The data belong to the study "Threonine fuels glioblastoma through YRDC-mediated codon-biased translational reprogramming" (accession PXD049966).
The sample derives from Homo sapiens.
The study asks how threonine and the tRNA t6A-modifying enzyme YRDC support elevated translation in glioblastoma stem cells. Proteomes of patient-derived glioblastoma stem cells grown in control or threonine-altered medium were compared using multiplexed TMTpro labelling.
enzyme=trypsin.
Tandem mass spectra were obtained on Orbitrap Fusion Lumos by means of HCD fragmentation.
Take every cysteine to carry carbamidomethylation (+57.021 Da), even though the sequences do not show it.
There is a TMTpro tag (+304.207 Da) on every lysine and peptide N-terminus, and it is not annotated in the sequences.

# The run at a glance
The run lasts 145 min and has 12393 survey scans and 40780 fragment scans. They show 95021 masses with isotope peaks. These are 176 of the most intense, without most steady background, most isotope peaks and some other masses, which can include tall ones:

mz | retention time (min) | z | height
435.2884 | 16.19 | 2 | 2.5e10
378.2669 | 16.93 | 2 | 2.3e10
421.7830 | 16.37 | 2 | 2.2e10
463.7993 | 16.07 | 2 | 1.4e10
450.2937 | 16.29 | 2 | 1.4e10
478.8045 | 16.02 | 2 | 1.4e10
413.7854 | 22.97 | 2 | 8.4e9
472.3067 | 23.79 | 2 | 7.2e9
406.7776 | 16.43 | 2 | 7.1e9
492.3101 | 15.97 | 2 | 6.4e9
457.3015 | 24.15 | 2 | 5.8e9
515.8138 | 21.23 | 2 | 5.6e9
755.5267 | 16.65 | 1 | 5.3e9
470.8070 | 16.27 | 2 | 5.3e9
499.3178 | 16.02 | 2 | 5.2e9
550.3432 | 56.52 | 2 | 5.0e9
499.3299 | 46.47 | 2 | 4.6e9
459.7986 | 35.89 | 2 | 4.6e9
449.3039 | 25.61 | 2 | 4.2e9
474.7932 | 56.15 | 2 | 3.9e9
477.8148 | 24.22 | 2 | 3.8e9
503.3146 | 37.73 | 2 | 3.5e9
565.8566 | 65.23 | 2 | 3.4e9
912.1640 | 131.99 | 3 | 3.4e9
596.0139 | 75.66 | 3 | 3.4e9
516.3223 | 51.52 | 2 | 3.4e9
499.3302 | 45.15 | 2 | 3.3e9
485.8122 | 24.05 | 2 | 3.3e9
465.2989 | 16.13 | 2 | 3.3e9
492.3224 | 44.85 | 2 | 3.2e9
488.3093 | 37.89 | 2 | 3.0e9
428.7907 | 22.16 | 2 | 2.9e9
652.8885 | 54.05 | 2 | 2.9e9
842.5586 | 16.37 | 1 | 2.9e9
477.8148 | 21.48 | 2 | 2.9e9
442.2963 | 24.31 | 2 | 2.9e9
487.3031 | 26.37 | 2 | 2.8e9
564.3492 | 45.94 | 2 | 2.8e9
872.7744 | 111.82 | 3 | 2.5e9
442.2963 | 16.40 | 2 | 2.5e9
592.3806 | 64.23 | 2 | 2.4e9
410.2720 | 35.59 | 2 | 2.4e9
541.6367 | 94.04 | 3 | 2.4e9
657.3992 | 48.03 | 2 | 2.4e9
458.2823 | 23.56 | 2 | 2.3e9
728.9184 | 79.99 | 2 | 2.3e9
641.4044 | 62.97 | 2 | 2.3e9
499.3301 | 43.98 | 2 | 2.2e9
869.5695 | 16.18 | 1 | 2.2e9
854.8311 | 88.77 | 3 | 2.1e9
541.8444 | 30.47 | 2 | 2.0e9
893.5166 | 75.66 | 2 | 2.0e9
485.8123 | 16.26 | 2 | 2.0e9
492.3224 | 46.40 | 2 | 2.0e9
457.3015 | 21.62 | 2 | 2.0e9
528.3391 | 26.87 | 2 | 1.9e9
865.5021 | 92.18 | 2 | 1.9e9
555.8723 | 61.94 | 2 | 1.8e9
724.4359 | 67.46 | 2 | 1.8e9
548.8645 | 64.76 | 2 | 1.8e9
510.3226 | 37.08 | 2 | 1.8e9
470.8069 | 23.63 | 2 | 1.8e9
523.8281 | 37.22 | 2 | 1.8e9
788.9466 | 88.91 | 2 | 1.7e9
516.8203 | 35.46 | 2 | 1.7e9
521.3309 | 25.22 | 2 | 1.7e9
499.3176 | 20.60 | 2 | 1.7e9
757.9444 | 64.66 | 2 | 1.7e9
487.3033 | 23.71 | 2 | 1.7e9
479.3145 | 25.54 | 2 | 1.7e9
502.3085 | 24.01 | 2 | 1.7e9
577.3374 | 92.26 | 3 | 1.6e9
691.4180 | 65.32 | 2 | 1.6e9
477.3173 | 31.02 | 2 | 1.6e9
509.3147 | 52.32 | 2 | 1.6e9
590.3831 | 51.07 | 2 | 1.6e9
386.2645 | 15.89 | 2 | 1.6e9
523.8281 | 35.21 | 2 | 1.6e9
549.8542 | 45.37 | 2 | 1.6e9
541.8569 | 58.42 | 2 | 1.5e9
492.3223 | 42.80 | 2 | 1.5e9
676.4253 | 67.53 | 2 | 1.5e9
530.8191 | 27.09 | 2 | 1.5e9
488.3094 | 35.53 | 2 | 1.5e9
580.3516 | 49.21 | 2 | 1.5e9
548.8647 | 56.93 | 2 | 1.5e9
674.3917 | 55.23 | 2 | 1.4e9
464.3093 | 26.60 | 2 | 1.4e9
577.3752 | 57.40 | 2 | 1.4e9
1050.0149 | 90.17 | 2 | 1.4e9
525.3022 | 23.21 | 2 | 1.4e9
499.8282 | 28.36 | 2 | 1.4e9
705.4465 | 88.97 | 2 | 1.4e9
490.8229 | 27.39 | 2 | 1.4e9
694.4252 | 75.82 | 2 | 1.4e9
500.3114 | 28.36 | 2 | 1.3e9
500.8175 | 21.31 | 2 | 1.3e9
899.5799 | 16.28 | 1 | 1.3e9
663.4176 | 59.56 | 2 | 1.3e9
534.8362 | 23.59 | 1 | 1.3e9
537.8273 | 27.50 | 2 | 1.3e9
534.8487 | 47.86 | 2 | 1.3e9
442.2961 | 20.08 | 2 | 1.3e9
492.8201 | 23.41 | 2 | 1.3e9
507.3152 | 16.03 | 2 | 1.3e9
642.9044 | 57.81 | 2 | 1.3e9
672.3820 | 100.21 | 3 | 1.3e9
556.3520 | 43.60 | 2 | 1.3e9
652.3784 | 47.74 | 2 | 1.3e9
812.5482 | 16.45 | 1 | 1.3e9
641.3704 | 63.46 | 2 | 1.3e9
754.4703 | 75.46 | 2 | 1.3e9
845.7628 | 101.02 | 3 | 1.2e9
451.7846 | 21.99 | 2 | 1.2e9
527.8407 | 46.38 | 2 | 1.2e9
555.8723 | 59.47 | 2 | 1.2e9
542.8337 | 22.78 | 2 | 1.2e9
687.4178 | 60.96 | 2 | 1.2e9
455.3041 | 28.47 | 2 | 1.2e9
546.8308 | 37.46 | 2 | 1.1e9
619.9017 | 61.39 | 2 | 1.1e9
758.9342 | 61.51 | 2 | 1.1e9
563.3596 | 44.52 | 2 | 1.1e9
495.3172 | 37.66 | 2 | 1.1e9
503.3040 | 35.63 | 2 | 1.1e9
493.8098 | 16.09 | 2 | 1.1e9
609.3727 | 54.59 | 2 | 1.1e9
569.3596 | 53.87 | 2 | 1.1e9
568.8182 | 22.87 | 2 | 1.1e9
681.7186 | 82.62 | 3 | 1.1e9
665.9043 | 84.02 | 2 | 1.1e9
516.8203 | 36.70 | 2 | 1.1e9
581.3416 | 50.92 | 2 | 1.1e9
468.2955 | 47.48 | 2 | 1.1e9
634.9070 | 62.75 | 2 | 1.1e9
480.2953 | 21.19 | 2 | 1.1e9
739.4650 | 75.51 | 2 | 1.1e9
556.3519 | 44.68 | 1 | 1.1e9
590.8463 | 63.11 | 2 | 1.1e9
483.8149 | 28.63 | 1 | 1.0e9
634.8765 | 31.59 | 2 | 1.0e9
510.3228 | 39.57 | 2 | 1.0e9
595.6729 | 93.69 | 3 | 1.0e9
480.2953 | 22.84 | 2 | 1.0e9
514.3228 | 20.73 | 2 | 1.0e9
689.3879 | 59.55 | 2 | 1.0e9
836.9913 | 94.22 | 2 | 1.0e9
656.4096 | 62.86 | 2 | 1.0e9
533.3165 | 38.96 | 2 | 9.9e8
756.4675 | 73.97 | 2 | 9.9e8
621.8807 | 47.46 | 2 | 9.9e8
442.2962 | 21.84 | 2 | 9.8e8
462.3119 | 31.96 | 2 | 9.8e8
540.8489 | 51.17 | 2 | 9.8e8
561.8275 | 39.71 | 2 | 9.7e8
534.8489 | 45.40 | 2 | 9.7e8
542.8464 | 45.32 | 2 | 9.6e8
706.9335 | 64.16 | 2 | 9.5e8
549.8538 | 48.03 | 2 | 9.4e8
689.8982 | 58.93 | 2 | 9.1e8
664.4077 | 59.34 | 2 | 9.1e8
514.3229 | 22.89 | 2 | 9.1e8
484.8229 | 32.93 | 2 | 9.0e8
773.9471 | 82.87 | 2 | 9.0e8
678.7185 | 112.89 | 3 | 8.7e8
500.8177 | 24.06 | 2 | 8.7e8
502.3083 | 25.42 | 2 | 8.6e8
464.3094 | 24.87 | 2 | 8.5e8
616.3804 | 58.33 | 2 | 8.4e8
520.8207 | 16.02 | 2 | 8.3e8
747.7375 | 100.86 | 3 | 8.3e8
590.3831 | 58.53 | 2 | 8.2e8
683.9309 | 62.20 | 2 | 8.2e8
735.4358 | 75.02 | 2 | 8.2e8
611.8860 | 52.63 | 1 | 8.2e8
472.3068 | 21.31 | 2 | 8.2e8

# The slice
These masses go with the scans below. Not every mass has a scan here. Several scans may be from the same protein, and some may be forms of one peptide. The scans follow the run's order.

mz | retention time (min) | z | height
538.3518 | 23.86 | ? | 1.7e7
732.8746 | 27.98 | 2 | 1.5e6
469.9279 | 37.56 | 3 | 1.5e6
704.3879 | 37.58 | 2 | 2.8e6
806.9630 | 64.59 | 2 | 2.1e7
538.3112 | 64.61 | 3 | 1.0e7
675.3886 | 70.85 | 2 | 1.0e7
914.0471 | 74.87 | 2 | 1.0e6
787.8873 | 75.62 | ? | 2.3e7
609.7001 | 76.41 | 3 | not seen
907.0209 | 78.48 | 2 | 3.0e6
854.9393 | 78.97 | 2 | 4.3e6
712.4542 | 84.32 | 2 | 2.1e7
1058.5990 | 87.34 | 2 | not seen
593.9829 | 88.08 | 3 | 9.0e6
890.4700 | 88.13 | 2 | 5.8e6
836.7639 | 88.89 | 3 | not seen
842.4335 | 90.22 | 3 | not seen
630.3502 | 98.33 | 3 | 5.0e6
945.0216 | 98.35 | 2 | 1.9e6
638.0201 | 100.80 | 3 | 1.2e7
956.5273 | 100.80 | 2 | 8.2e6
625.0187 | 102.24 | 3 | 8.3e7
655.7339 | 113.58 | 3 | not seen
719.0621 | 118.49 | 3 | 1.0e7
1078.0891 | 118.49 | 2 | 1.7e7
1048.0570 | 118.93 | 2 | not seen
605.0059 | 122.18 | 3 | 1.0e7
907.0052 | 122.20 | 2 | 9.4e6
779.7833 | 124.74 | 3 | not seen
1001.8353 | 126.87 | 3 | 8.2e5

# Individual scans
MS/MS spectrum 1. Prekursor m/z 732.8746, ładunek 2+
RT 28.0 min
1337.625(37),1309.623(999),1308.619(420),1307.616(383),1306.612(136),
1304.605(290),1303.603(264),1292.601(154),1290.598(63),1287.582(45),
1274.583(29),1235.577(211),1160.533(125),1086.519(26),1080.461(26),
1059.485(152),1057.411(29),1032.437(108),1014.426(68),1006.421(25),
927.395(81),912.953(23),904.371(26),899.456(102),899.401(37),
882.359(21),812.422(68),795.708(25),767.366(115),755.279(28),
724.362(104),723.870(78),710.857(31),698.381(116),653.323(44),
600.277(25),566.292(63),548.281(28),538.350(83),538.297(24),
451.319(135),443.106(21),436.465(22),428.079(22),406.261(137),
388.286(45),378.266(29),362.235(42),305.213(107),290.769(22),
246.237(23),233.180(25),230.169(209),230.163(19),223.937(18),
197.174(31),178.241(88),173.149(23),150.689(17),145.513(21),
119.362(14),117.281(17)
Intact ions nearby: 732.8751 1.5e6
Plausible peptides:
* TCSNCSK (99%)
Protein: Zinc finger MYM-type protein 1 (ZMYM1, Q5SVZ6)
Fragment assignments:
* 305.213 = cleaved tag
* 378.266 = a1+
* 406.261 = b1+
* 451.319 = y1+
* 538.297 = a2+
* 538.350 = y2+
* 548.281 = b2-H2O+
* 566.292 = b2+
* 653.323 = b3+
* 698.381 = y3+
* 723.870 = p-H2O++
* 724.362 = p-NH3++
* 767.366 = b4+
* 812.422 = y4+
* 899.401 = a5+
* 899.456 = y5+
* 927.395 = b5+
* 1014.426 = b6+
* 1059.485 = y6+

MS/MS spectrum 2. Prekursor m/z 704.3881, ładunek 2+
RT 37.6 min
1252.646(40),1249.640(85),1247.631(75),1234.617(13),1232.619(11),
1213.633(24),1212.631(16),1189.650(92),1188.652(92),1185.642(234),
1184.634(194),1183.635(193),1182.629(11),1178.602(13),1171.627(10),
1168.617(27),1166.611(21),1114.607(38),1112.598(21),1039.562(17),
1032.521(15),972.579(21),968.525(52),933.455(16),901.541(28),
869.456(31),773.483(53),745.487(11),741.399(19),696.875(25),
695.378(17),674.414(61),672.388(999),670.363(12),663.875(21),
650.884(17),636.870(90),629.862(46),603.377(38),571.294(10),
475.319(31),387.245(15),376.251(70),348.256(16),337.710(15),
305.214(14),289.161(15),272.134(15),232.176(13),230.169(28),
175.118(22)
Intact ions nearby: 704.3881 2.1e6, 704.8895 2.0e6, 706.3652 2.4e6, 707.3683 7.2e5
Plausible peptides:
* AVQAVQAM(ox)NR (90%)
Protein: Guanylate kinase (GUK1, Q16774)
Fragment assignments:
* 175.118 = y1+
* 272.134 = y2-NH3+
* 289.161 = y2+
* 305.214 = cleaved tag
* 348.256 = a1+
* 376.251 = b1+
* 475.319 = b2+
* 571.294 = y5-CH4SO+
* 603.377 = b3+
* 670.363 = y6-CH4SO+
* 672.388 = p-CH4SO++
* 674.414 = b4+
* 695.378 = p-H2O++
* 741.399 = y7-CH4SO+
* 745.487 = a5+
* 773.483 = b5+
* 869.456 = y8-CH4SO+
* 901.541 = b6+
* 933.455 = y8+
* 968.525 = y9-CH4SO+
* 972.579 = b7+
* 1032.521 = y9+

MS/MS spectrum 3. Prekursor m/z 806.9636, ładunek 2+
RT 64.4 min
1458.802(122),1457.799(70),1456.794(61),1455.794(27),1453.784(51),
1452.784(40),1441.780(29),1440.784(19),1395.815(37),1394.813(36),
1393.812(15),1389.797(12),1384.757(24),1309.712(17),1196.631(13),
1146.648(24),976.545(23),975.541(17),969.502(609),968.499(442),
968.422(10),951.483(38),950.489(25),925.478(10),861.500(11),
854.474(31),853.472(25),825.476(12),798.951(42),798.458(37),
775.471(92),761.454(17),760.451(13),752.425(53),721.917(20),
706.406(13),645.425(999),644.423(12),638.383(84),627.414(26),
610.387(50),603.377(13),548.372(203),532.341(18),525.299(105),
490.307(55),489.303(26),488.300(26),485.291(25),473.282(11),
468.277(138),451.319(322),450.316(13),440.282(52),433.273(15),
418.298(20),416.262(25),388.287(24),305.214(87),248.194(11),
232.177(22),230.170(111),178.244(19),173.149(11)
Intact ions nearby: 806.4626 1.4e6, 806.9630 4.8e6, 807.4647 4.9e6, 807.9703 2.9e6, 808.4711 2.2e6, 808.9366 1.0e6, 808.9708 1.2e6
Plausible peptides:
* YGINTDPPK (99%)
Protein: Splicing factor 3B subunit 6 (SF3B6, Q9Y3B4)
Fragment assignments:
* 305.214 = cleaved tag
* 440.282 = a1+
* 451.319 = y1+
* 468.277 = b1+
* 525.299 = b2+
* 548.372 = y2+
* 610.387 = a3+
* 627.414 = y3-H2O+
* 638.383 = b3+
* 645.425 = y3+
* 752.425 = b4+
* 760.451 = y4+
* 825.476 = a5+
* 853.472 = b5+
* 861.500 = y5+
* 950.489 = b6-H2O+
* 968.499 = b6+
* 975.541 = y6+

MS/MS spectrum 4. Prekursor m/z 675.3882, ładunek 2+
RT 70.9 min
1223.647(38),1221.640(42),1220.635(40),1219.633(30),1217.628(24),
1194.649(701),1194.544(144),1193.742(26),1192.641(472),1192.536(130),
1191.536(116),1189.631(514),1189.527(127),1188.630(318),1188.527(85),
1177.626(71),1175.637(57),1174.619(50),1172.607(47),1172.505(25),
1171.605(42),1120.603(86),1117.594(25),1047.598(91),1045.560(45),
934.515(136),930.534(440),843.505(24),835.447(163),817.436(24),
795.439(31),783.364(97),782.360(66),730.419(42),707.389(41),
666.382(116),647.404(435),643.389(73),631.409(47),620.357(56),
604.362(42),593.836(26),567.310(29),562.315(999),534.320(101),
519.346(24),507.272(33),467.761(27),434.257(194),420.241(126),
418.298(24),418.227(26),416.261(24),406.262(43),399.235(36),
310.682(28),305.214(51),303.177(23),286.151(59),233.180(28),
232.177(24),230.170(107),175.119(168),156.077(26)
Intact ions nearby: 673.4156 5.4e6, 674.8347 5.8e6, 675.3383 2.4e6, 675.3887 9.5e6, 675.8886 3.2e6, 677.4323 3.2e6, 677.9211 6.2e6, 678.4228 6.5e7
Plausible peptides:
* DSLSQVLQR (99%)
Protein: Biogenesis of lysosome-related organelles complex 1 subunit 5 (BLOC1S5, Q8TDH9)
Fragment assignments:
* 175.119 = y1+
* 286.151 = y2-NH3+
* 303.177 = y2+
* 305.214 = cleaved tag
* 399.235 = y3-NH3+
* 416.261 = y3+
* 420.241 = b1+
* 507.272 = b2+
* 620.357 = b3+
* 643.389 = y5+
* 666.382 = p-H2O++
* 707.389 = b4+
* 730.419 = y6+
* 817.436 = b5-H2O+
* 835.447 = b5+
* 843.505 = y7+
* 930.534 = y8+
* 934.515 = b6+
* 1047.598 = b7+

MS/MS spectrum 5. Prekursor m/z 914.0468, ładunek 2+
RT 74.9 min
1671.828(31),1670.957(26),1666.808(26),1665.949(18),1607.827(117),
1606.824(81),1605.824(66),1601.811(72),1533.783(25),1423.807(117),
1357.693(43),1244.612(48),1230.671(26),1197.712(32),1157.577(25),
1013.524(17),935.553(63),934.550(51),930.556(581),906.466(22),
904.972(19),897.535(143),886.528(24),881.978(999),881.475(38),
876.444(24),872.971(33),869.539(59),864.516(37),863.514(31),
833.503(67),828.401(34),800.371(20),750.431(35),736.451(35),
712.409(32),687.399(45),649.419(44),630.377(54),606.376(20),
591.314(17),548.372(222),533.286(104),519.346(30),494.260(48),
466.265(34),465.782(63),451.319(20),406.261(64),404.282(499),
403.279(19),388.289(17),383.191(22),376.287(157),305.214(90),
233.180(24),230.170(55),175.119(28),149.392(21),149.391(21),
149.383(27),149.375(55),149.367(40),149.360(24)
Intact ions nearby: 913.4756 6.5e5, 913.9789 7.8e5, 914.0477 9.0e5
Plausible peptides:
* VPEGPIPPSTPK (99%)
Protein: Beta-galactosidase (GLB1, P16278)
Fragment assignments:
* 305.214 = cleaved tag
* 376.287 = a1+
* 383.191 = internal PPST
* 404.282 = b1+
* 451.319 = y1+
* 465.782 = y6++
* 494.260 = internal PEGPI
* 548.372 = y2+
* 591.314 = internal PEGPIP
* 630.377 = b3+
* 649.419 = y3+
* 687.399 = b4+
* 712.409 = y11++
* 736.451 = y4+
* 833.503 = y5+
* 869.539 = a6+
* 897.535 = b6+
* 930.556 = y6+
* 1197.712 = y9+
* 1423.807 = y11+

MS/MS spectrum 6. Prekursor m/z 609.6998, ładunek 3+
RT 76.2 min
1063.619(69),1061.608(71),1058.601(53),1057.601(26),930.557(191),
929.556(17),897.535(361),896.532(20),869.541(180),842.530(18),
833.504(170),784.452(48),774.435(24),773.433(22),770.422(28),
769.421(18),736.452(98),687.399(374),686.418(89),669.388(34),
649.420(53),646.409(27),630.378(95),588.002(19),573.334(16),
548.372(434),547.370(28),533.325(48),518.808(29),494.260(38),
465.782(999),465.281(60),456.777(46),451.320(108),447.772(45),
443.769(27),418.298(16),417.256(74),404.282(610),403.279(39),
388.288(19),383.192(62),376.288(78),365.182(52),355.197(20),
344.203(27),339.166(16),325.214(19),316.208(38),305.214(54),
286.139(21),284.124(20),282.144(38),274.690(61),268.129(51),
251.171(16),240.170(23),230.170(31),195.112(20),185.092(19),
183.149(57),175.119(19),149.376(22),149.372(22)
Same neutral mass as scan 5, in a different charge state. Shared peaks include scan 5's b6+, y1+, y2+, y3+, y4+, y5+, y6+ and y6++.
Plausible peptides:
* VPEGPIPPSTPK (99%)
Protein: Beta-galactosidase (GLB1, P16278)
Fragment assignments:
* 185.092 = internal PS
* 195.112 = internal PP
* 268.129 = internal PST-H2O
* 274.690 = y2++
* 282.144 = internal PPS
* 284.124 = internal PEG
* 286.139 = internal PST
* 305.214 = cleaved tag
* 316.208 = y3-H2O++
* 325.214 = y3++
* 376.288 = a1+
* 383.192 = internal PPST
* 404.282 = b1+
* 417.256 = y5++
* 451.320 = y1+
* 456.777 = y6-H2O++
* 465.782 = y6++
* 494.260 = internal PEGPI
* 548.372 = y2+
* 630.378 = b3+
* 649.420 = y3+
* 669.388 = b4-H2O+
* 687.399 = b4+
* 736.452 = y4+
* 784.452 = b5+
* 833.504 = y5+
* 869.541 = a6+
* 897.535 = b6+
* 930.557 = y6+
Probable co-eluting peptide: LDLPVTTR, 2+, precursor 609.87. Ions: y1+ 175.119, b2+ 533.325, y5+ 573.334, b3+ 646.409, y6+ 686.418, b5+ 842.530

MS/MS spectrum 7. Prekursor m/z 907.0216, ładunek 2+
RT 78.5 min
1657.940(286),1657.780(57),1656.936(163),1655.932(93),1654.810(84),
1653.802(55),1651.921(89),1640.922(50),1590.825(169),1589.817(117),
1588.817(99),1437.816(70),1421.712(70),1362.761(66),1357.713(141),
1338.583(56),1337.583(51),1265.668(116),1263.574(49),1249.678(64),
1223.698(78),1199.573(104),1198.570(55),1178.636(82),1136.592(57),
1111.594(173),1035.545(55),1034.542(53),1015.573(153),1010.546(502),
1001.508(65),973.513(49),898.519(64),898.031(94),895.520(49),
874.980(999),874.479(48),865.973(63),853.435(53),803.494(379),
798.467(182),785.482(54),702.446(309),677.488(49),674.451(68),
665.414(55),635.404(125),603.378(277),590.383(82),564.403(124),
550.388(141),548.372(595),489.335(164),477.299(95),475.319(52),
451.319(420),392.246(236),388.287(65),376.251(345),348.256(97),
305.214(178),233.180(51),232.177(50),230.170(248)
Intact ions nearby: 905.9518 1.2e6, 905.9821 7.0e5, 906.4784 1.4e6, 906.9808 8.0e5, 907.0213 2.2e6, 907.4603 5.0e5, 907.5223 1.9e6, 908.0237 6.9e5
Plausible peptides:
* ALNVTPDYSPK (99%)
Protein: Tetratricopeptide repeat protein 5 (TTC5, Q8N0Z6)
Fragment assignments:
* 305.214 = cleaved tag
* 348.256 = a1+
* 376.251 = b1+
* 451.319 = y1+
* 489.335 = b2+
* 548.372 = y2+
* 603.378 = b3+
* 635.404 = y3+
* 674.451 = a4+
* 702.446 = b4+
* 785.482 = b5-H2O+
* 798.467 = y4+
* 803.494 = b5+
* 1010.546 = y6+
* 1015.573 = b7+
* 1111.594 = y7+
* 1178.636 = b8+
* 1265.668 = b9+

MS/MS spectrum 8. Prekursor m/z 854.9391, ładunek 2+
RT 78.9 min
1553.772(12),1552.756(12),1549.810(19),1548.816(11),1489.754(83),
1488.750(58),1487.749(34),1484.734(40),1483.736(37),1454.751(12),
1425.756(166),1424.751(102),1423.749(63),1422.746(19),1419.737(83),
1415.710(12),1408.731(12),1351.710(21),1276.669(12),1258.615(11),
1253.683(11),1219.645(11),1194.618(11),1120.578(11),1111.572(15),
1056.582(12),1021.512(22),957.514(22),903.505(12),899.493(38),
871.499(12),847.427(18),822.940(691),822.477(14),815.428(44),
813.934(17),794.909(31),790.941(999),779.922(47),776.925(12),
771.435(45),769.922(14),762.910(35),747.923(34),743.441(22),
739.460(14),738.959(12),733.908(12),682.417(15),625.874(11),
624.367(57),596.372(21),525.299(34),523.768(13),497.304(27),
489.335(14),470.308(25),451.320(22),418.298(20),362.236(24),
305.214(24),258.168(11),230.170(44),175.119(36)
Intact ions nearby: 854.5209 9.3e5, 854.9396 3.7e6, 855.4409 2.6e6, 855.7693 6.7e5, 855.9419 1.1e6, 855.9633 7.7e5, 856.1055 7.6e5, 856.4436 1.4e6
Plausible peptides:
* GYVFQM(ox)EM(ox)IVR (90%)
Protein: Dolichol-phosphate mannosyltransferase subunit 1 (DPM1, O60762)
Fragment assignments:
* 175.119 = y1+
* 305.214 = cleaved tag
* 362.236 = b1+
* 470.308 = y4-CH4SO+
* 497.304 = a2+
* 525.299 = b2+
* 596.372 = a3+
* 624.367 = b3+
* 743.441 = a4+
* 771.435 = b4+
* 822.940 = p-CH4SO++
* 871.499 = a5+
* 899.493 = b5+
* 1021.512 = y8-CH4SO+
* 1111.572 = b7-CH4SO+
* 1120.578 = y9-CH4SO+
* 1258.615 = b8-CH4SO+

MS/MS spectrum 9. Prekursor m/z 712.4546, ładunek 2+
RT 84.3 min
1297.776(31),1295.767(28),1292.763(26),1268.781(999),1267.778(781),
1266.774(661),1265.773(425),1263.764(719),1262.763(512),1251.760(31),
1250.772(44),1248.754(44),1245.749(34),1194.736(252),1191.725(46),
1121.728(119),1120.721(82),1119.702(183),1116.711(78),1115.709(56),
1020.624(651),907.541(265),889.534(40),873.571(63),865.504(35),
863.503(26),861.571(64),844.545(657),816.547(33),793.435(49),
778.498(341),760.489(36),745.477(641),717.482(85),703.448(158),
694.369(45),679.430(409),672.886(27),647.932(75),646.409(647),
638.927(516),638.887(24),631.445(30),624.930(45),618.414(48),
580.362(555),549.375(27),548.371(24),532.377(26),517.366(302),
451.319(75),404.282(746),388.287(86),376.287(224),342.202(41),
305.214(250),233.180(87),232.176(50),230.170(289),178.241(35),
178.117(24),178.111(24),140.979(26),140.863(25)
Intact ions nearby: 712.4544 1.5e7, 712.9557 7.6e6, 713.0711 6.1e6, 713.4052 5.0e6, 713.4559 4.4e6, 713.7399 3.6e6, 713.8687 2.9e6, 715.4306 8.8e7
Plausible peptides:
* VIEVVEK (50%)
* VLEVVKE (45%)
Protein: RING finger protein 17 (RNF17, Q9BXT8), if the peptide is right
Fragment assignments, assuming the first:
* 305.214 = cleaved tag
* 342.202 = internal IEV
* 376.287 = a1+
* 404.282 = b1+
* 451.319 = y1+
* 517.366 = b2+
* 580.362 = y2+
* 618.414 = a3+
* 646.409 = b3+
* 679.430 = y3+
* 703.448 = p-H2O++
* 717.482 = a4+
* 745.477 = b4+
* 760.489 = y4-H2O+
* 778.498 = y4+
* 816.547 = a5+
* 844.545 = b5+
* 889.534 = y5-H2O+
* 907.541 = y5+
* 1020.624 = y6+

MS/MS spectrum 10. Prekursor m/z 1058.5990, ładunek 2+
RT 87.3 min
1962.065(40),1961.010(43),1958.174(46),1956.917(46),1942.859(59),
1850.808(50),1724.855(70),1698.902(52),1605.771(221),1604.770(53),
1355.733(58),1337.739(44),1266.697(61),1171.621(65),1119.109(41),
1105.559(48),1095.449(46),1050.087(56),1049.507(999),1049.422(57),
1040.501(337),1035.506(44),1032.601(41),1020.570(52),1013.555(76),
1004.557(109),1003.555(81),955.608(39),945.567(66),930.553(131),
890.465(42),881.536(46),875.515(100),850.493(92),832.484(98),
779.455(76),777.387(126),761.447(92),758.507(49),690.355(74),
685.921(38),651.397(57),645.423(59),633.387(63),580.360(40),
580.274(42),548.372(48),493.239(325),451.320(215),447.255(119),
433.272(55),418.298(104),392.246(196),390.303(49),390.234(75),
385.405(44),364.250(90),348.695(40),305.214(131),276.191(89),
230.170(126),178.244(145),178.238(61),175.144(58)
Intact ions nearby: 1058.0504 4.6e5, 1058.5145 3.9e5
Plausible peptides:
* ISQQALSAYAQAEK (99%)
Protein: Tetratricopeptide repeat protein 5 (TTC5, Q8N0Z6)
Fragment assignments:
* 305.214 = cleaved tag
* 390.303 = a1+
* 418.298 = b1+
* 451.320 = y1+
* 580.360 = y2+
* 633.387 = b3+
* 651.397 = y3+
* 761.447 = b4+
* 779.455 = y4+
* 832.484 = b5+
* 850.493 = y5+
* 945.567 = b6+
* 1013.555 = y6+
* 1032.601 = b7+
* 1050.087 = p-NH3++
* 1171.621 = y8+
* 1266.697 = b9+
* 1337.739 = b10+
* 1355.733 = y10+
* 1698.902 = y13+

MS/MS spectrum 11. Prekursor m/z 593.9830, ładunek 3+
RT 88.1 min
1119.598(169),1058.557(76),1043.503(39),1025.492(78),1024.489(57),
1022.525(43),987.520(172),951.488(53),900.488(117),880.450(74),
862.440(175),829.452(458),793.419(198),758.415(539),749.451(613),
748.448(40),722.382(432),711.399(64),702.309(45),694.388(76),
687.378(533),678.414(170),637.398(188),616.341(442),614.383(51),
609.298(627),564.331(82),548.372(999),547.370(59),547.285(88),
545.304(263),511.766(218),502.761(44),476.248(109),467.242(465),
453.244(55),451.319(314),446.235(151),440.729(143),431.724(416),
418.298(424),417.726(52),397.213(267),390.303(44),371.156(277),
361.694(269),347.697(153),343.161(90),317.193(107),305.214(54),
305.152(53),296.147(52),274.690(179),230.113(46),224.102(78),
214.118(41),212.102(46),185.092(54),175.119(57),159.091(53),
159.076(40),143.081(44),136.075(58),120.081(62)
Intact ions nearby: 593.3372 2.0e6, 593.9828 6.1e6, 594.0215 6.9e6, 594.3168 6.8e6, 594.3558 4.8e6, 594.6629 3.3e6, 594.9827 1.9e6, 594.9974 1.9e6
Plausible peptides:
* CSGIASAAAAAVEAAR (99%)
Protein: Nicotinate-nucleotide pyrophosphorylase [carboxylating] (QPRT, Q15274)
Fragment assignments:
* 175.119 = y1+
* 212.102 = internal ASA-H2O
* 214.118 = internal AAA
* 230.113 = internal ASA
* 305.214 = cleaved tag
* 317.193 = y3+
* 446.235 = y4+
* 545.304 = y5+
* 609.298 = b3+
* 616.341 = y6+
* 687.378 = y7+
* 694.388 = a4+
* 722.382 = b4+
* 758.415 = y8+
* 793.419 = b5+
* 829.452 = y9+
* 862.440 = b6-H2O+
* 880.450 = b6+
* 900.488 = y10+
* 951.488 = b7+
* 987.520 = y11+
* 1022.525 = b8+
* 1058.557 = y12+

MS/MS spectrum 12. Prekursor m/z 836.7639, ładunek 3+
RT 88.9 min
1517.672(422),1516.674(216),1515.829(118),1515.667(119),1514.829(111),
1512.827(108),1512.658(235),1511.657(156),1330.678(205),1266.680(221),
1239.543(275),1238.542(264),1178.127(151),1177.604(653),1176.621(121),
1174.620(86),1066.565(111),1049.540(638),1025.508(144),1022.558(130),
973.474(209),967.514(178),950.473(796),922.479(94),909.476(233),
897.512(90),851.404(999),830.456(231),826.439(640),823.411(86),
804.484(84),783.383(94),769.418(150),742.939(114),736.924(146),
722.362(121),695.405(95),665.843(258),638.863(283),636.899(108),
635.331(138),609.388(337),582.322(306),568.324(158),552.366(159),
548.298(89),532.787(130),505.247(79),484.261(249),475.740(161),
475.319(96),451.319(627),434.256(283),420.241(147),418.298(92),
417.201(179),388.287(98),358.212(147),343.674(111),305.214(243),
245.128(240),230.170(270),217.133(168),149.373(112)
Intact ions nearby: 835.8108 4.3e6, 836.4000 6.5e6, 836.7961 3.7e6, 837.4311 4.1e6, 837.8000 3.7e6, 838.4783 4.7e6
Plausible peptides:
* ENSSEVVQPFLM(ox)GCGTK via the M+1 peak (99%)
Protein: Protein MON2 homolog (MON2, Q7Z3U7)
Fragment assignments:
* 217.133 = internal PF-CO
* 245.128 = internal PF
* 305.214 = cleaved tag
* 358.212 = internal PFL
* 434.256 = b1+
* 451.319 = y1+
* 505.247 = internal PFLM(ox)
* 548.298 = b2+
* 552.366 = y2+
* 609.388 = y3+
* 635.331 = b3+
* 665.843 = y9++
* 722.362 = b4+
* 769.418 = y4+
* 823.411 = a5+
* 826.439 = y5+
* 851.404 = b5+
* 909.476 = y6-CH4SO+
* 922.479 = a6+
* 950.473 = b6+
* 973.474 = y6+
* 1022.558 = y7-CH4SO+
* 1049.540 = b7+
* 1177.604 = b8+
* 1266.680 = y9-CH4SO+
* 1330.678 = y9+

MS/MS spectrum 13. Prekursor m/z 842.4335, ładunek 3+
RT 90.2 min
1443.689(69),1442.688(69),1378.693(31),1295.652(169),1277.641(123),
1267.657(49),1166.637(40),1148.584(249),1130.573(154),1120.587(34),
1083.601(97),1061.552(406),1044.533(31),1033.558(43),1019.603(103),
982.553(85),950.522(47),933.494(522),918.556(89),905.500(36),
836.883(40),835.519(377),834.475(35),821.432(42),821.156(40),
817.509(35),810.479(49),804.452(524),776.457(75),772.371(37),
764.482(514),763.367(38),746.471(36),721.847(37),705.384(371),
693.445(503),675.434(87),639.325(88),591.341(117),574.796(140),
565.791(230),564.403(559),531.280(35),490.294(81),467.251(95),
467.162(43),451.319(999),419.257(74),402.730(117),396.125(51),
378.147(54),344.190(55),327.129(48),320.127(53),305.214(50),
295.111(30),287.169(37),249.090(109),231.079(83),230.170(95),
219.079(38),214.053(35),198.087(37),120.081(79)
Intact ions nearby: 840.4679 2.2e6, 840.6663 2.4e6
Plausible peptides:
* NATNVEQSFM(ox)TM(ox)AAEIK (99%)
Protein: Ras-related protein Rab-1A (RAB1A, P62820)
Fragment assignments:
* 120.081 = Imm-F
* 219.079 = internal M(ox)A
* 231.079 = internal M(ox)T-H2O
* 249.090 = internal M(ox)T
* 295.111 = internal FM(ox)
* 305.214 = cleaved tag
* 320.127 = internal TM(ox)A
* 396.125 = internal M(ox)TM(ox)
* 419.257 = b1+
* 451.319 = y1+
* 467.162 = internal M(ox)TM(ox)A
* 490.294 = b2+
* 564.403 = y2+
* 591.341 = b3+
* 675.434 = y3-H2O+
* 693.445 = y3+
* 705.384 = b4+
* 746.471 = y4-H2O+
* 764.482 = y4+
* 776.457 = a5+
* 804.452 = b5+
* 817.509 = y5-H2O+
* 835.519 = y5+
* 905.500 = a6+
* 918.556 = y6-CH4SO+
* 933.494 = b6+
* 982.553 = y6+
* 1019.603 = y7-CH4SO+
* 1033.558 = a7+
* 1044.533 = b7-NH3+
* 1061.552 = b7+
* 1083.601 = y7+
* 1120.587 = a8+
* 1130.573 = b8-H2O+
* 1148.584 = b8+
* 1166.637 = y8-CH4SO+
* 1267.657 = a9+
* 1277.641 = b9-H2O+
* 1295.652 = b9+
* 1378.693 = b10-CH4SO+
* 1442.688 = b10+
* 1443.689 = b10+ isotope

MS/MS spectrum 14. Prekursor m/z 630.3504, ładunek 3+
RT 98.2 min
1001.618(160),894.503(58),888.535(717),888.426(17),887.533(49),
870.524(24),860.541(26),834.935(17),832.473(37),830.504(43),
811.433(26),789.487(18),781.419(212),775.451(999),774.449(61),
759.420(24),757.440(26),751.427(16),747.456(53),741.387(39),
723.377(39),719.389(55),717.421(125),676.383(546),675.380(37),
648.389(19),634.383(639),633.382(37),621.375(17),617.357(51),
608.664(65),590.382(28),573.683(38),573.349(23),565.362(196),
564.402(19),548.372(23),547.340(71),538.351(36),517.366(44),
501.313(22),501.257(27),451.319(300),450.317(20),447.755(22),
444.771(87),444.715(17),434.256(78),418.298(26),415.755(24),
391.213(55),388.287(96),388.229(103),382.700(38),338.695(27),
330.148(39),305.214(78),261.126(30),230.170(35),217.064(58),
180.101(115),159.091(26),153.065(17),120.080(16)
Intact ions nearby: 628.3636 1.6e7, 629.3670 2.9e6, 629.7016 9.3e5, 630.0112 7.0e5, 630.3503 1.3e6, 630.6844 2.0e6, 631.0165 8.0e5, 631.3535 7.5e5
Plausible peptides:
* ELEVLLM(diox)CNK (90%)
Protein: Large ribosomal subunit protein eL32 (RPL32, P62910)
Fragment assignments:
* 305.214 = cleaved tag
* 434.256 = b1+
* 444.715 = y4++
* 451.319 = y1+
* 501.257 = y5++
* 547.340 = b2+
* 565.362 = y2+
* 648.389 = a3+
* 676.383 = b3+
* 719.389 = y9-H2O++
* 747.456 = a4+
* 757.440 = b4-H2O+
* 775.451 = b4+
* 860.541 = a5+
* 870.524 = b5-H2O+
* 888.426 = y4+
* 888.535 = b5+
* 1001.618 = b6+

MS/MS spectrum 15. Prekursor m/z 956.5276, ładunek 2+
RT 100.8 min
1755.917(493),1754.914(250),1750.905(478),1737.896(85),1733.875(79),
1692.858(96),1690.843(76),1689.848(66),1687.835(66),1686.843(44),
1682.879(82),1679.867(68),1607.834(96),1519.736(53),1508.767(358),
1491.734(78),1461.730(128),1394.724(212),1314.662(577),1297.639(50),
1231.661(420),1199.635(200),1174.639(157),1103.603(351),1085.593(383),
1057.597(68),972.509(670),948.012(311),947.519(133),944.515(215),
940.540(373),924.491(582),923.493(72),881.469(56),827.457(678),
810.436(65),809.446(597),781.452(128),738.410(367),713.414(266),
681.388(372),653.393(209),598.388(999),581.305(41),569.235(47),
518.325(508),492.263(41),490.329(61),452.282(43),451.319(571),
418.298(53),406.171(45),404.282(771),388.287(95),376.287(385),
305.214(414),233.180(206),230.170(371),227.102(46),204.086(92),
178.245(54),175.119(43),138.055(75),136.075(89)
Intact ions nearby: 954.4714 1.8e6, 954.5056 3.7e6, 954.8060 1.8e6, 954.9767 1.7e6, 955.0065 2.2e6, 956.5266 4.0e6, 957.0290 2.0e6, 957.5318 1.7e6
Plausible peptides:
* VNYGAYINDFK (99%)
Protein: Beta-galactosidase (GLB1, P16278)
Fragment assignments:
* 136.075 = Imm-Y
* 305.214 = cleaved tag
* 376.287 = a1+
* 404.282 = b1+
* 406.171 = internal NYGA
* 451.319 = y1+
* 490.329 = a2+
* 518.325 = b2+
* 598.388 = y2+
* 653.393 = a3+
* 681.388 = b3+
* 713.414 = y3+
* 738.410 = b4+
* 781.452 = a5+
* 809.446 = b5+
* 810.436 = y4-NH3+
* 827.457 = y4+
* 940.540 = y5+
* 944.515 = a6+
* 947.519 = p-H2O++
* 948.012 = p-NH3++
* 972.509 = b6+
* 1057.597 = a7+
* 1085.593 = b7+
* 1103.603 = y6+
* 1174.639 = y7+
* 1199.635 = b8+
* 1231.661 = y8+
* 1297.639 = b9-NH3+
* 1314.662 = b9+
* 1394.724 = y9+
* 1461.730 = b10+
* 1491.734 = y10-NH3+
* 1508.767 = y10+

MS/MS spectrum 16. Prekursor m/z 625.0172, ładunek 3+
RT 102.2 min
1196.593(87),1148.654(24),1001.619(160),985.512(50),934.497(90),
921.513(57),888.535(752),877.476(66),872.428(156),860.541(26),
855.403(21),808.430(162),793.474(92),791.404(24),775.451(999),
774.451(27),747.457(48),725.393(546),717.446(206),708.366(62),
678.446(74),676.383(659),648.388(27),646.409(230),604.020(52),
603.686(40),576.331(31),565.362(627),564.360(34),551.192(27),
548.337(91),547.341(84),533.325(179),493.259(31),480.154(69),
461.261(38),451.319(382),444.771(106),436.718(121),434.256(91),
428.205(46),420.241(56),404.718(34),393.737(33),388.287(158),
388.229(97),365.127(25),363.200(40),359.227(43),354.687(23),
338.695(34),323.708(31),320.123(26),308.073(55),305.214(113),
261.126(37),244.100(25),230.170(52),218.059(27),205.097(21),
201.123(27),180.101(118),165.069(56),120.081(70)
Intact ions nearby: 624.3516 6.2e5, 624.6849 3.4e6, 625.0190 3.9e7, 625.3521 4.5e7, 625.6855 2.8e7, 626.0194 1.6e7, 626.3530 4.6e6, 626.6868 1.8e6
Compared with scan 14, this peptide measures about 16.00 Da lighter. The peaks in common include that scan's b1+, b2+, b3+, b4+, b5+, b6+, y1+ and y2+. Shifted by that mass, divided by the ion's charge: that scan's y4+ to 872.428, y4++ to 436.718, y5++ to 493.259.
Plausible peptides:
* ELEVLLM(ox)CNK (99%)
Protein: Large ribosomal subunit protein eL32 (RPL32, P62910)
Fragment assignments:
* 261.126 = internal LM(ox)
* 305.214 = cleaved tag
* 308.073 = internal M(ox)C
* 354.687 = y3-NH3++
* 363.200 = y3++
* 404.718 = y4-CH4SO++
* 428.205 = y4-NH3++
* 434.256 = b1+
* 436.718 = y4++
* 451.319 = y1+
* 461.261 = y5-CH4SO++
* 493.259 = y5++
* 547.341 = b2+
* 548.337 = y2-NH3+
* 565.362 = y2+
* 603.686 = p-CH4SO+++
* 604.020 = p-CH4SO+++ isotope
* 648.388 = a3+
* 676.383 = b3+
* 708.366 = y3-NH3+
* 725.393 = y3+
* 747.457 = a4+
* 775.451 = b4+
* 808.430 = y4-CH4SO+
* 855.403 = y4-NH3+
* 860.541 = a5+
* 872.428 = y4+
* 888.535 = b5+
* 921.513 = y5-CH4SO+
* 985.512 = y5+
* 1001.619 = b6+
* 1148.654 = b7+

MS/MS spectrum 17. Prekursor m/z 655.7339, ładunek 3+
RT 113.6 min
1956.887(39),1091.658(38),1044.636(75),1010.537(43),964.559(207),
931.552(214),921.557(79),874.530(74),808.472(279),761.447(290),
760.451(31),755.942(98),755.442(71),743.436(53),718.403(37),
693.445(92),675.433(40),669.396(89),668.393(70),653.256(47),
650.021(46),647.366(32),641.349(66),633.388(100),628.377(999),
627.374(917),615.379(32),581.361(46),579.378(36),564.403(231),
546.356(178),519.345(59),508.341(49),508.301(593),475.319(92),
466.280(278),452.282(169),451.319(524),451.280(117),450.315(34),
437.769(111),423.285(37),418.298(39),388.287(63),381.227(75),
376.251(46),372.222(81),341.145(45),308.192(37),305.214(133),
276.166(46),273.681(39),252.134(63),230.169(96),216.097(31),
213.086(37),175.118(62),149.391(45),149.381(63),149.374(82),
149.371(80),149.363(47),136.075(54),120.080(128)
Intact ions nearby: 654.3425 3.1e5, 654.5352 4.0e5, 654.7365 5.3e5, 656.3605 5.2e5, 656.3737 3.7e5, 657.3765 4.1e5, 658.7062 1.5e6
Plausible peptides:
* AVASQLGLLDEIK (99%)
Protein: Zinc finger MYM-type protein 1 (ZMYM1, Q5SVZ6)
Fragment assignments:
* 305.214 = cleaved tag
* 376.251 = b1+
* 451.319 = y1+
* 475.319 = b2+
* 546.356 = b3+
* 564.403 = y2+
* 615.379 = b4-H2O+
* 633.388 = b4+
* 675.433 = y3-H2O+
* 693.445 = y3+
* 743.436 = b5-H2O+
* 761.447 = b5+
* 808.472 = y4+
* 874.530 = b6+
* 921.557 = y5+
* 931.552 = b7+
* 1044.636 = b8+
* 1091.658 = y7+

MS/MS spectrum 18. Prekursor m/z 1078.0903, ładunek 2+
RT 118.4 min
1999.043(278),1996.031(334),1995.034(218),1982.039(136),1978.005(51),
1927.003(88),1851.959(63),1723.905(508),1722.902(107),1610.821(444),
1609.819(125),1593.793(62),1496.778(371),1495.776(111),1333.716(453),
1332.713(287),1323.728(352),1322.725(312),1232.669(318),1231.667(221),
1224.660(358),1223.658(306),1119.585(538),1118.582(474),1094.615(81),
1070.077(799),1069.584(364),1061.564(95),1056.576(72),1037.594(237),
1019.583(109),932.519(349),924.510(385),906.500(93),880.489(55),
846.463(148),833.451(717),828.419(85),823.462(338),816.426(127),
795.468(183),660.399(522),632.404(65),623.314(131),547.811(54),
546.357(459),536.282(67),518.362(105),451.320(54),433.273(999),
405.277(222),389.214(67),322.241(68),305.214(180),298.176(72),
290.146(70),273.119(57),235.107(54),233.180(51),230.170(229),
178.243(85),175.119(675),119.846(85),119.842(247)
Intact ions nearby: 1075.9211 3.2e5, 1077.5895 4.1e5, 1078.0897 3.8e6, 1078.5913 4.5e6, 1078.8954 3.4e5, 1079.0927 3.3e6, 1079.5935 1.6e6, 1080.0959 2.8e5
Plausible peptides:
* QLNYTIGEVPISFVDR (99%)
Protein: Dolichol-phosphate mannosyltransferase subunit 1 (DPM1, O60762)
Fragment assignments:
* 175.119 = y1+
* 235.107 = internal SF
* 273.119 = y2-NH3+
* 290.146 = y2+
* 298.176 = internal PIS
* 305.214 = cleaved tag
* 389.214 = y3+
* 405.277 = a1+
* 433.273 = b1+
* 518.362 = a2+
* 536.282 = y4+
* 546.357 = b2+
* 623.314 = y5+
* 632.404 = a3+
* 660.399 = b3+
* 795.468 = a4+
* 816.426 = y7-NH3+
* 823.462 = b4+
* 833.451 = y7+
* 906.500 = b5-H2O+
* 924.510 = b5+
* 932.519 = y8+
* 1019.583 = b6-H2O+
* 1037.594 = b6+
* 1061.564 = y9+
* 1069.584 = p-NH3++
* 1070.077 = p-NH3++ isotope
* 1094.615 = b7+
* 1118.582 = y10+
* 1119.585 = y10+ isotope
* 1223.658 = b8+
* 1224.660 = b8+ isotope
* 1231.667 = y11+
* 1232.669 = y11+ isotope
* 1322.725 = b9+
* 1323.728 = b9+ isotope
* 1332.713 = y12+
* 1333.716 = y12+ isotope
* 1495.776 = y13+
* 1609.819 = y14+
* 1722.902 = y15+

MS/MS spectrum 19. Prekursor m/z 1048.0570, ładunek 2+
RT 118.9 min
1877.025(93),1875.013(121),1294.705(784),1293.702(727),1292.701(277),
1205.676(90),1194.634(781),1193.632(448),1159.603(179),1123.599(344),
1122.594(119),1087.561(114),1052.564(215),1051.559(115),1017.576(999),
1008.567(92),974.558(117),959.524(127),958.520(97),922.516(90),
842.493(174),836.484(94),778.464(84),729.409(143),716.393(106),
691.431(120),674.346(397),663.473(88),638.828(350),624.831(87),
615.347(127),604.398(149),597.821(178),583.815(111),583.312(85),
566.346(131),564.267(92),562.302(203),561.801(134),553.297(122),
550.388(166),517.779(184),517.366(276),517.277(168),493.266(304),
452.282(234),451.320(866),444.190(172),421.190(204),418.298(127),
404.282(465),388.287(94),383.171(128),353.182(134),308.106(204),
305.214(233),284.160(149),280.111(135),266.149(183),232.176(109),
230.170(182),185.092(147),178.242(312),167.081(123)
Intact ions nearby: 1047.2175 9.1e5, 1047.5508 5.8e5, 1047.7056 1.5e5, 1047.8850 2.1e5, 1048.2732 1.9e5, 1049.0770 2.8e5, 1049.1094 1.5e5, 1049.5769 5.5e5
Plausible peptides: no peptide assigned

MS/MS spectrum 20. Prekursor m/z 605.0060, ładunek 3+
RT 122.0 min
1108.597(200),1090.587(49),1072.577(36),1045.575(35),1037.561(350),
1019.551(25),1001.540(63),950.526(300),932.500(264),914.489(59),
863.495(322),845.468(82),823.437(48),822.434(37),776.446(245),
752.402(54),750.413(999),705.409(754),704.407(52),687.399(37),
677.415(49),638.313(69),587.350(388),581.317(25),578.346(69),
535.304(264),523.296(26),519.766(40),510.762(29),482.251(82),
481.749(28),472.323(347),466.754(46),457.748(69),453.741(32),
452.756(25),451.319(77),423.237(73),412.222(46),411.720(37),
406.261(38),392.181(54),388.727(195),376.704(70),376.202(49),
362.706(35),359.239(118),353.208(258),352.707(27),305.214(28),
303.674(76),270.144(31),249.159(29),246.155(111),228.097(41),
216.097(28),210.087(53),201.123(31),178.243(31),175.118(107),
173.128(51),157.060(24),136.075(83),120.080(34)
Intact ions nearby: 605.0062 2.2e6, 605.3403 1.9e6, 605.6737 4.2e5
Plausible peptides:
* TEAVASSLYDILAR (99%)
Protein: Beta-galactosidase (GLB1, P16278)
Fragment assignments:
* 136.075 = Imm-Y
* 173.128 = internal SL-CO
* 175.118 = y1+
* 201.123 = internal SL
* 246.155 = y2+
* 305.214 = cleaved tag
* 359.239 = y3+
* 392.181 = internal LYD
* 406.261 = b1+
* 472.323 = y4+
* 535.304 = b2+
* 578.346 = a3+
* 587.350 = y5+
* 677.415 = a4+
* 687.399 = b4-H2O+
* 705.409 = b4+
* 750.413 = y6+
* 776.446 = b5+
* 845.468 = b6-H2O+
* 932.500 = b7-H2O+
* 1019.551 = y9-H2O+
* 1037.561 = y9+
* 1045.575 = b8-H2O+
* 1090.587 = y10-H2O+
* 1108.597 = y10+

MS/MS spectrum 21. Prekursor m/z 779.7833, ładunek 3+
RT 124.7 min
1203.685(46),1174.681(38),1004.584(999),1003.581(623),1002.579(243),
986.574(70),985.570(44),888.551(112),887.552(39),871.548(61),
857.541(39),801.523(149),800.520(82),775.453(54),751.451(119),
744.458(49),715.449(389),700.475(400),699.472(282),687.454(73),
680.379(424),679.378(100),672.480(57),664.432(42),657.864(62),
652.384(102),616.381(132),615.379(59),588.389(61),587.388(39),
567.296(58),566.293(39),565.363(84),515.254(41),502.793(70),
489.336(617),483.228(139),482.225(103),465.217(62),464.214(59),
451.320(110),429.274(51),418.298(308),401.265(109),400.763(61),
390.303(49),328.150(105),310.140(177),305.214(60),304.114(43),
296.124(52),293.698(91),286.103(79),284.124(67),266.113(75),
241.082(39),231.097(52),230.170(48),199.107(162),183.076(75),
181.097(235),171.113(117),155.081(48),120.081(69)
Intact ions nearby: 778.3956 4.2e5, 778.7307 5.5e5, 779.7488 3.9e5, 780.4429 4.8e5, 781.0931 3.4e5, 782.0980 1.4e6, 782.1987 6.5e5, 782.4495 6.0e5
Plausible peptides:
* LTGPALM(ox)AVEQELVNK (99%)
Protein: Zinc finger MYM-type protein 1 (ZMYM1, Q5SVZ6)
Fragment assignments:
* 305.214 = cleaved tag
* 390.303 = a1+
* 418.298 = b1+
* 451.320 = y1+
* 565.363 = y2+
* 664.432 = y3+
* 744.458 = b5+
* 857.541 = b6+
* 888.551 = y5-H2O+
* 986.574 = b7-H2O+
* 1004.584 = b7+
* 1174.681 = b9+

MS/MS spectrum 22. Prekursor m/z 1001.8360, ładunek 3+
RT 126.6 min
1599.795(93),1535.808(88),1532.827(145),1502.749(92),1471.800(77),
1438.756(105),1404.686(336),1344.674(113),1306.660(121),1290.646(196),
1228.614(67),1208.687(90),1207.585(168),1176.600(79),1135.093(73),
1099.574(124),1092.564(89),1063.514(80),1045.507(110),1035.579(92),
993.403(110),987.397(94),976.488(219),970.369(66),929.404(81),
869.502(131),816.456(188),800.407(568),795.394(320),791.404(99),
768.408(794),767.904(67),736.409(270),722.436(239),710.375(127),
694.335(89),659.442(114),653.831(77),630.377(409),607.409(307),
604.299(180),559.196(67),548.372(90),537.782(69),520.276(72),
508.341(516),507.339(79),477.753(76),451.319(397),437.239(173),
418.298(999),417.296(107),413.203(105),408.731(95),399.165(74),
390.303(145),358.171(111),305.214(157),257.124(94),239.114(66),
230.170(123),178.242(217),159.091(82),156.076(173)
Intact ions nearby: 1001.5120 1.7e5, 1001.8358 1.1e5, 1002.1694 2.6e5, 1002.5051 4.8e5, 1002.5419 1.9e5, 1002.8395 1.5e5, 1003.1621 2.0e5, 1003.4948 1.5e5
Plausible peptides:
* IPDWCSLNNPPLEM(ox)M(ox)FDVGK (99%)
Protein: Actin-related protein 10 (ACTR10, Q9NZ32)
Fragment assignments:
* 159.091 = Imm-W
* 305.214 = cleaved tag
* 390.303 = a1+
* 399.165 = internal PDW
* 418.298 = b1+
* 437.239 = internal PPLE
* 451.319 = y1+
* 508.341 = y2+
* 559.196 = internal PDWC
* 607.409 = y3+
* 630.377 = b3+
* 722.436 = y4+
* 768.408 = y11-CH4SO++
* 791.404 = y11-H2O++
* 800.407 = y11++
* 816.456 = b4+
* 869.502 = y5+
* 976.488 = b5+
* 1045.507 = b6-H2O+
* 1063.514 = b6+
* 1099.574 = y7-CH4SO+
* 1176.600 = b7+
* 1228.614 = y8-CH4SO+
* 1290.646 = b8+
* 1404.686 = b9+
* 1438.756 = y10-CH4SO+
* 1502.749 = y10+
* 1535.808 = y11-CH4SO+
* 1599.795 = y11+

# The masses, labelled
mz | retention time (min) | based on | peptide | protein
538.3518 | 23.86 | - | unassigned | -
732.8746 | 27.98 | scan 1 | TCSNCSK | ZMYM1
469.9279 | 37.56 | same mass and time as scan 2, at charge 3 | AVQAVQAM(ox)NR | GUK1
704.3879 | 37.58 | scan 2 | AVQAVQAM(ox)NR | GUK1
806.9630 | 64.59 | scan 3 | YGINTDPPK | SF3B6
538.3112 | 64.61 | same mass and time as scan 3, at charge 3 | YGINTDPPK | SF3B6
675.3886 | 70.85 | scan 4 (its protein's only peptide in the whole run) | DSLSQVLQR | BLOC1S5 (rests on one peptide)
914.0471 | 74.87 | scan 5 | VPEGPIPPSTPK | GLB1
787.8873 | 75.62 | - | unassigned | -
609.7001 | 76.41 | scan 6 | VPEGPIPPSTPK | GLB1
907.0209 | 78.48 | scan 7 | ALNVTPDYSPK | TTC5
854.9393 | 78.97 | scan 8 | GYVFQM(ox)EM(ox)IVR | DPM1
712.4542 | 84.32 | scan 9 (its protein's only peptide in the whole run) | VIEVVEK (uncertain) | RNF17, if the peptide is right (rests on one peptide)
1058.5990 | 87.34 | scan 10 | ISQQALSAYAQAEK | TTC5
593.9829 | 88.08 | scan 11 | CSGIASAAAAAVEAAR | QPRT
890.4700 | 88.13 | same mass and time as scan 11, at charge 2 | CSGIASAAAAAVEAAR | QPRT
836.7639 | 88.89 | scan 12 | ENSSEVVQPFLM(ox)GCGTK via the M+1 peak | MON2
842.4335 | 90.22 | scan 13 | NATNVEQSFM(ox)TM(ox)AAEIK | RAB1A
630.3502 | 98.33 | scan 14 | ELEVLLM(diox)CNK | RPL32
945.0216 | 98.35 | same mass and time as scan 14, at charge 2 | ELEVLLM(diox)CNK | RPL32
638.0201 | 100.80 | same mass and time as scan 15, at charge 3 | VNYGAYINDFK | GLB1
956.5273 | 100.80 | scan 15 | VNYGAYINDFK | GLB1
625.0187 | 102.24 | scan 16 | ELEVLLM(ox)CNK | RPL32
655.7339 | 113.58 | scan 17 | AVASQLGLLDEIK | ZMYM1
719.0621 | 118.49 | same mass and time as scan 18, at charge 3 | QLNYTIGEVPISFVDR | DPM1
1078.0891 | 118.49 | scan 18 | QLNYTIGEVPISFVDR | DPM1
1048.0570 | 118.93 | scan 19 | unassigned | -
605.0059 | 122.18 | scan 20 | TEAVASSLYDILAR | GLB1
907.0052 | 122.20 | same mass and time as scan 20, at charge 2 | TEAVASSLYDILAR | GLB1
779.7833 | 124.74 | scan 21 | LTGPALM(ox)AVEQELVNK | ZMYM1
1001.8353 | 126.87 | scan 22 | IPDWCSLNNPPLEM(ox)M(ox)FDVGK | ACTR10

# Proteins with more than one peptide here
- Scans 1, 17 and 21: 3 peptides of Zinc finger MYM-type protein 1 (ZMYM1, Q5SVZ6). These scans cover residues 13-25, 134-140 and 1106-1121 of its 1142 residues.
- Scans 5, 6, 15 and 20: 3 peptides of Beta-galactosidase (GLB1, P16278). These scans cover residues 286-299, 360-371 and 483-493 of its 677 residues.
- Scans 7 and 10: 2 peptides of Tetratricopeptide repeat protein 5 (TTC5, Q8N0Z6). These scans cover residues 77-87 and 202-215 of its 440 residues.
- Scans 8 and 18: 2 peptides of Dolichol-phosphate mannosyltransferase subunit 1 (DPM1, O60762). These scans cover residues 206-216 and 219-234 of its 260 residues.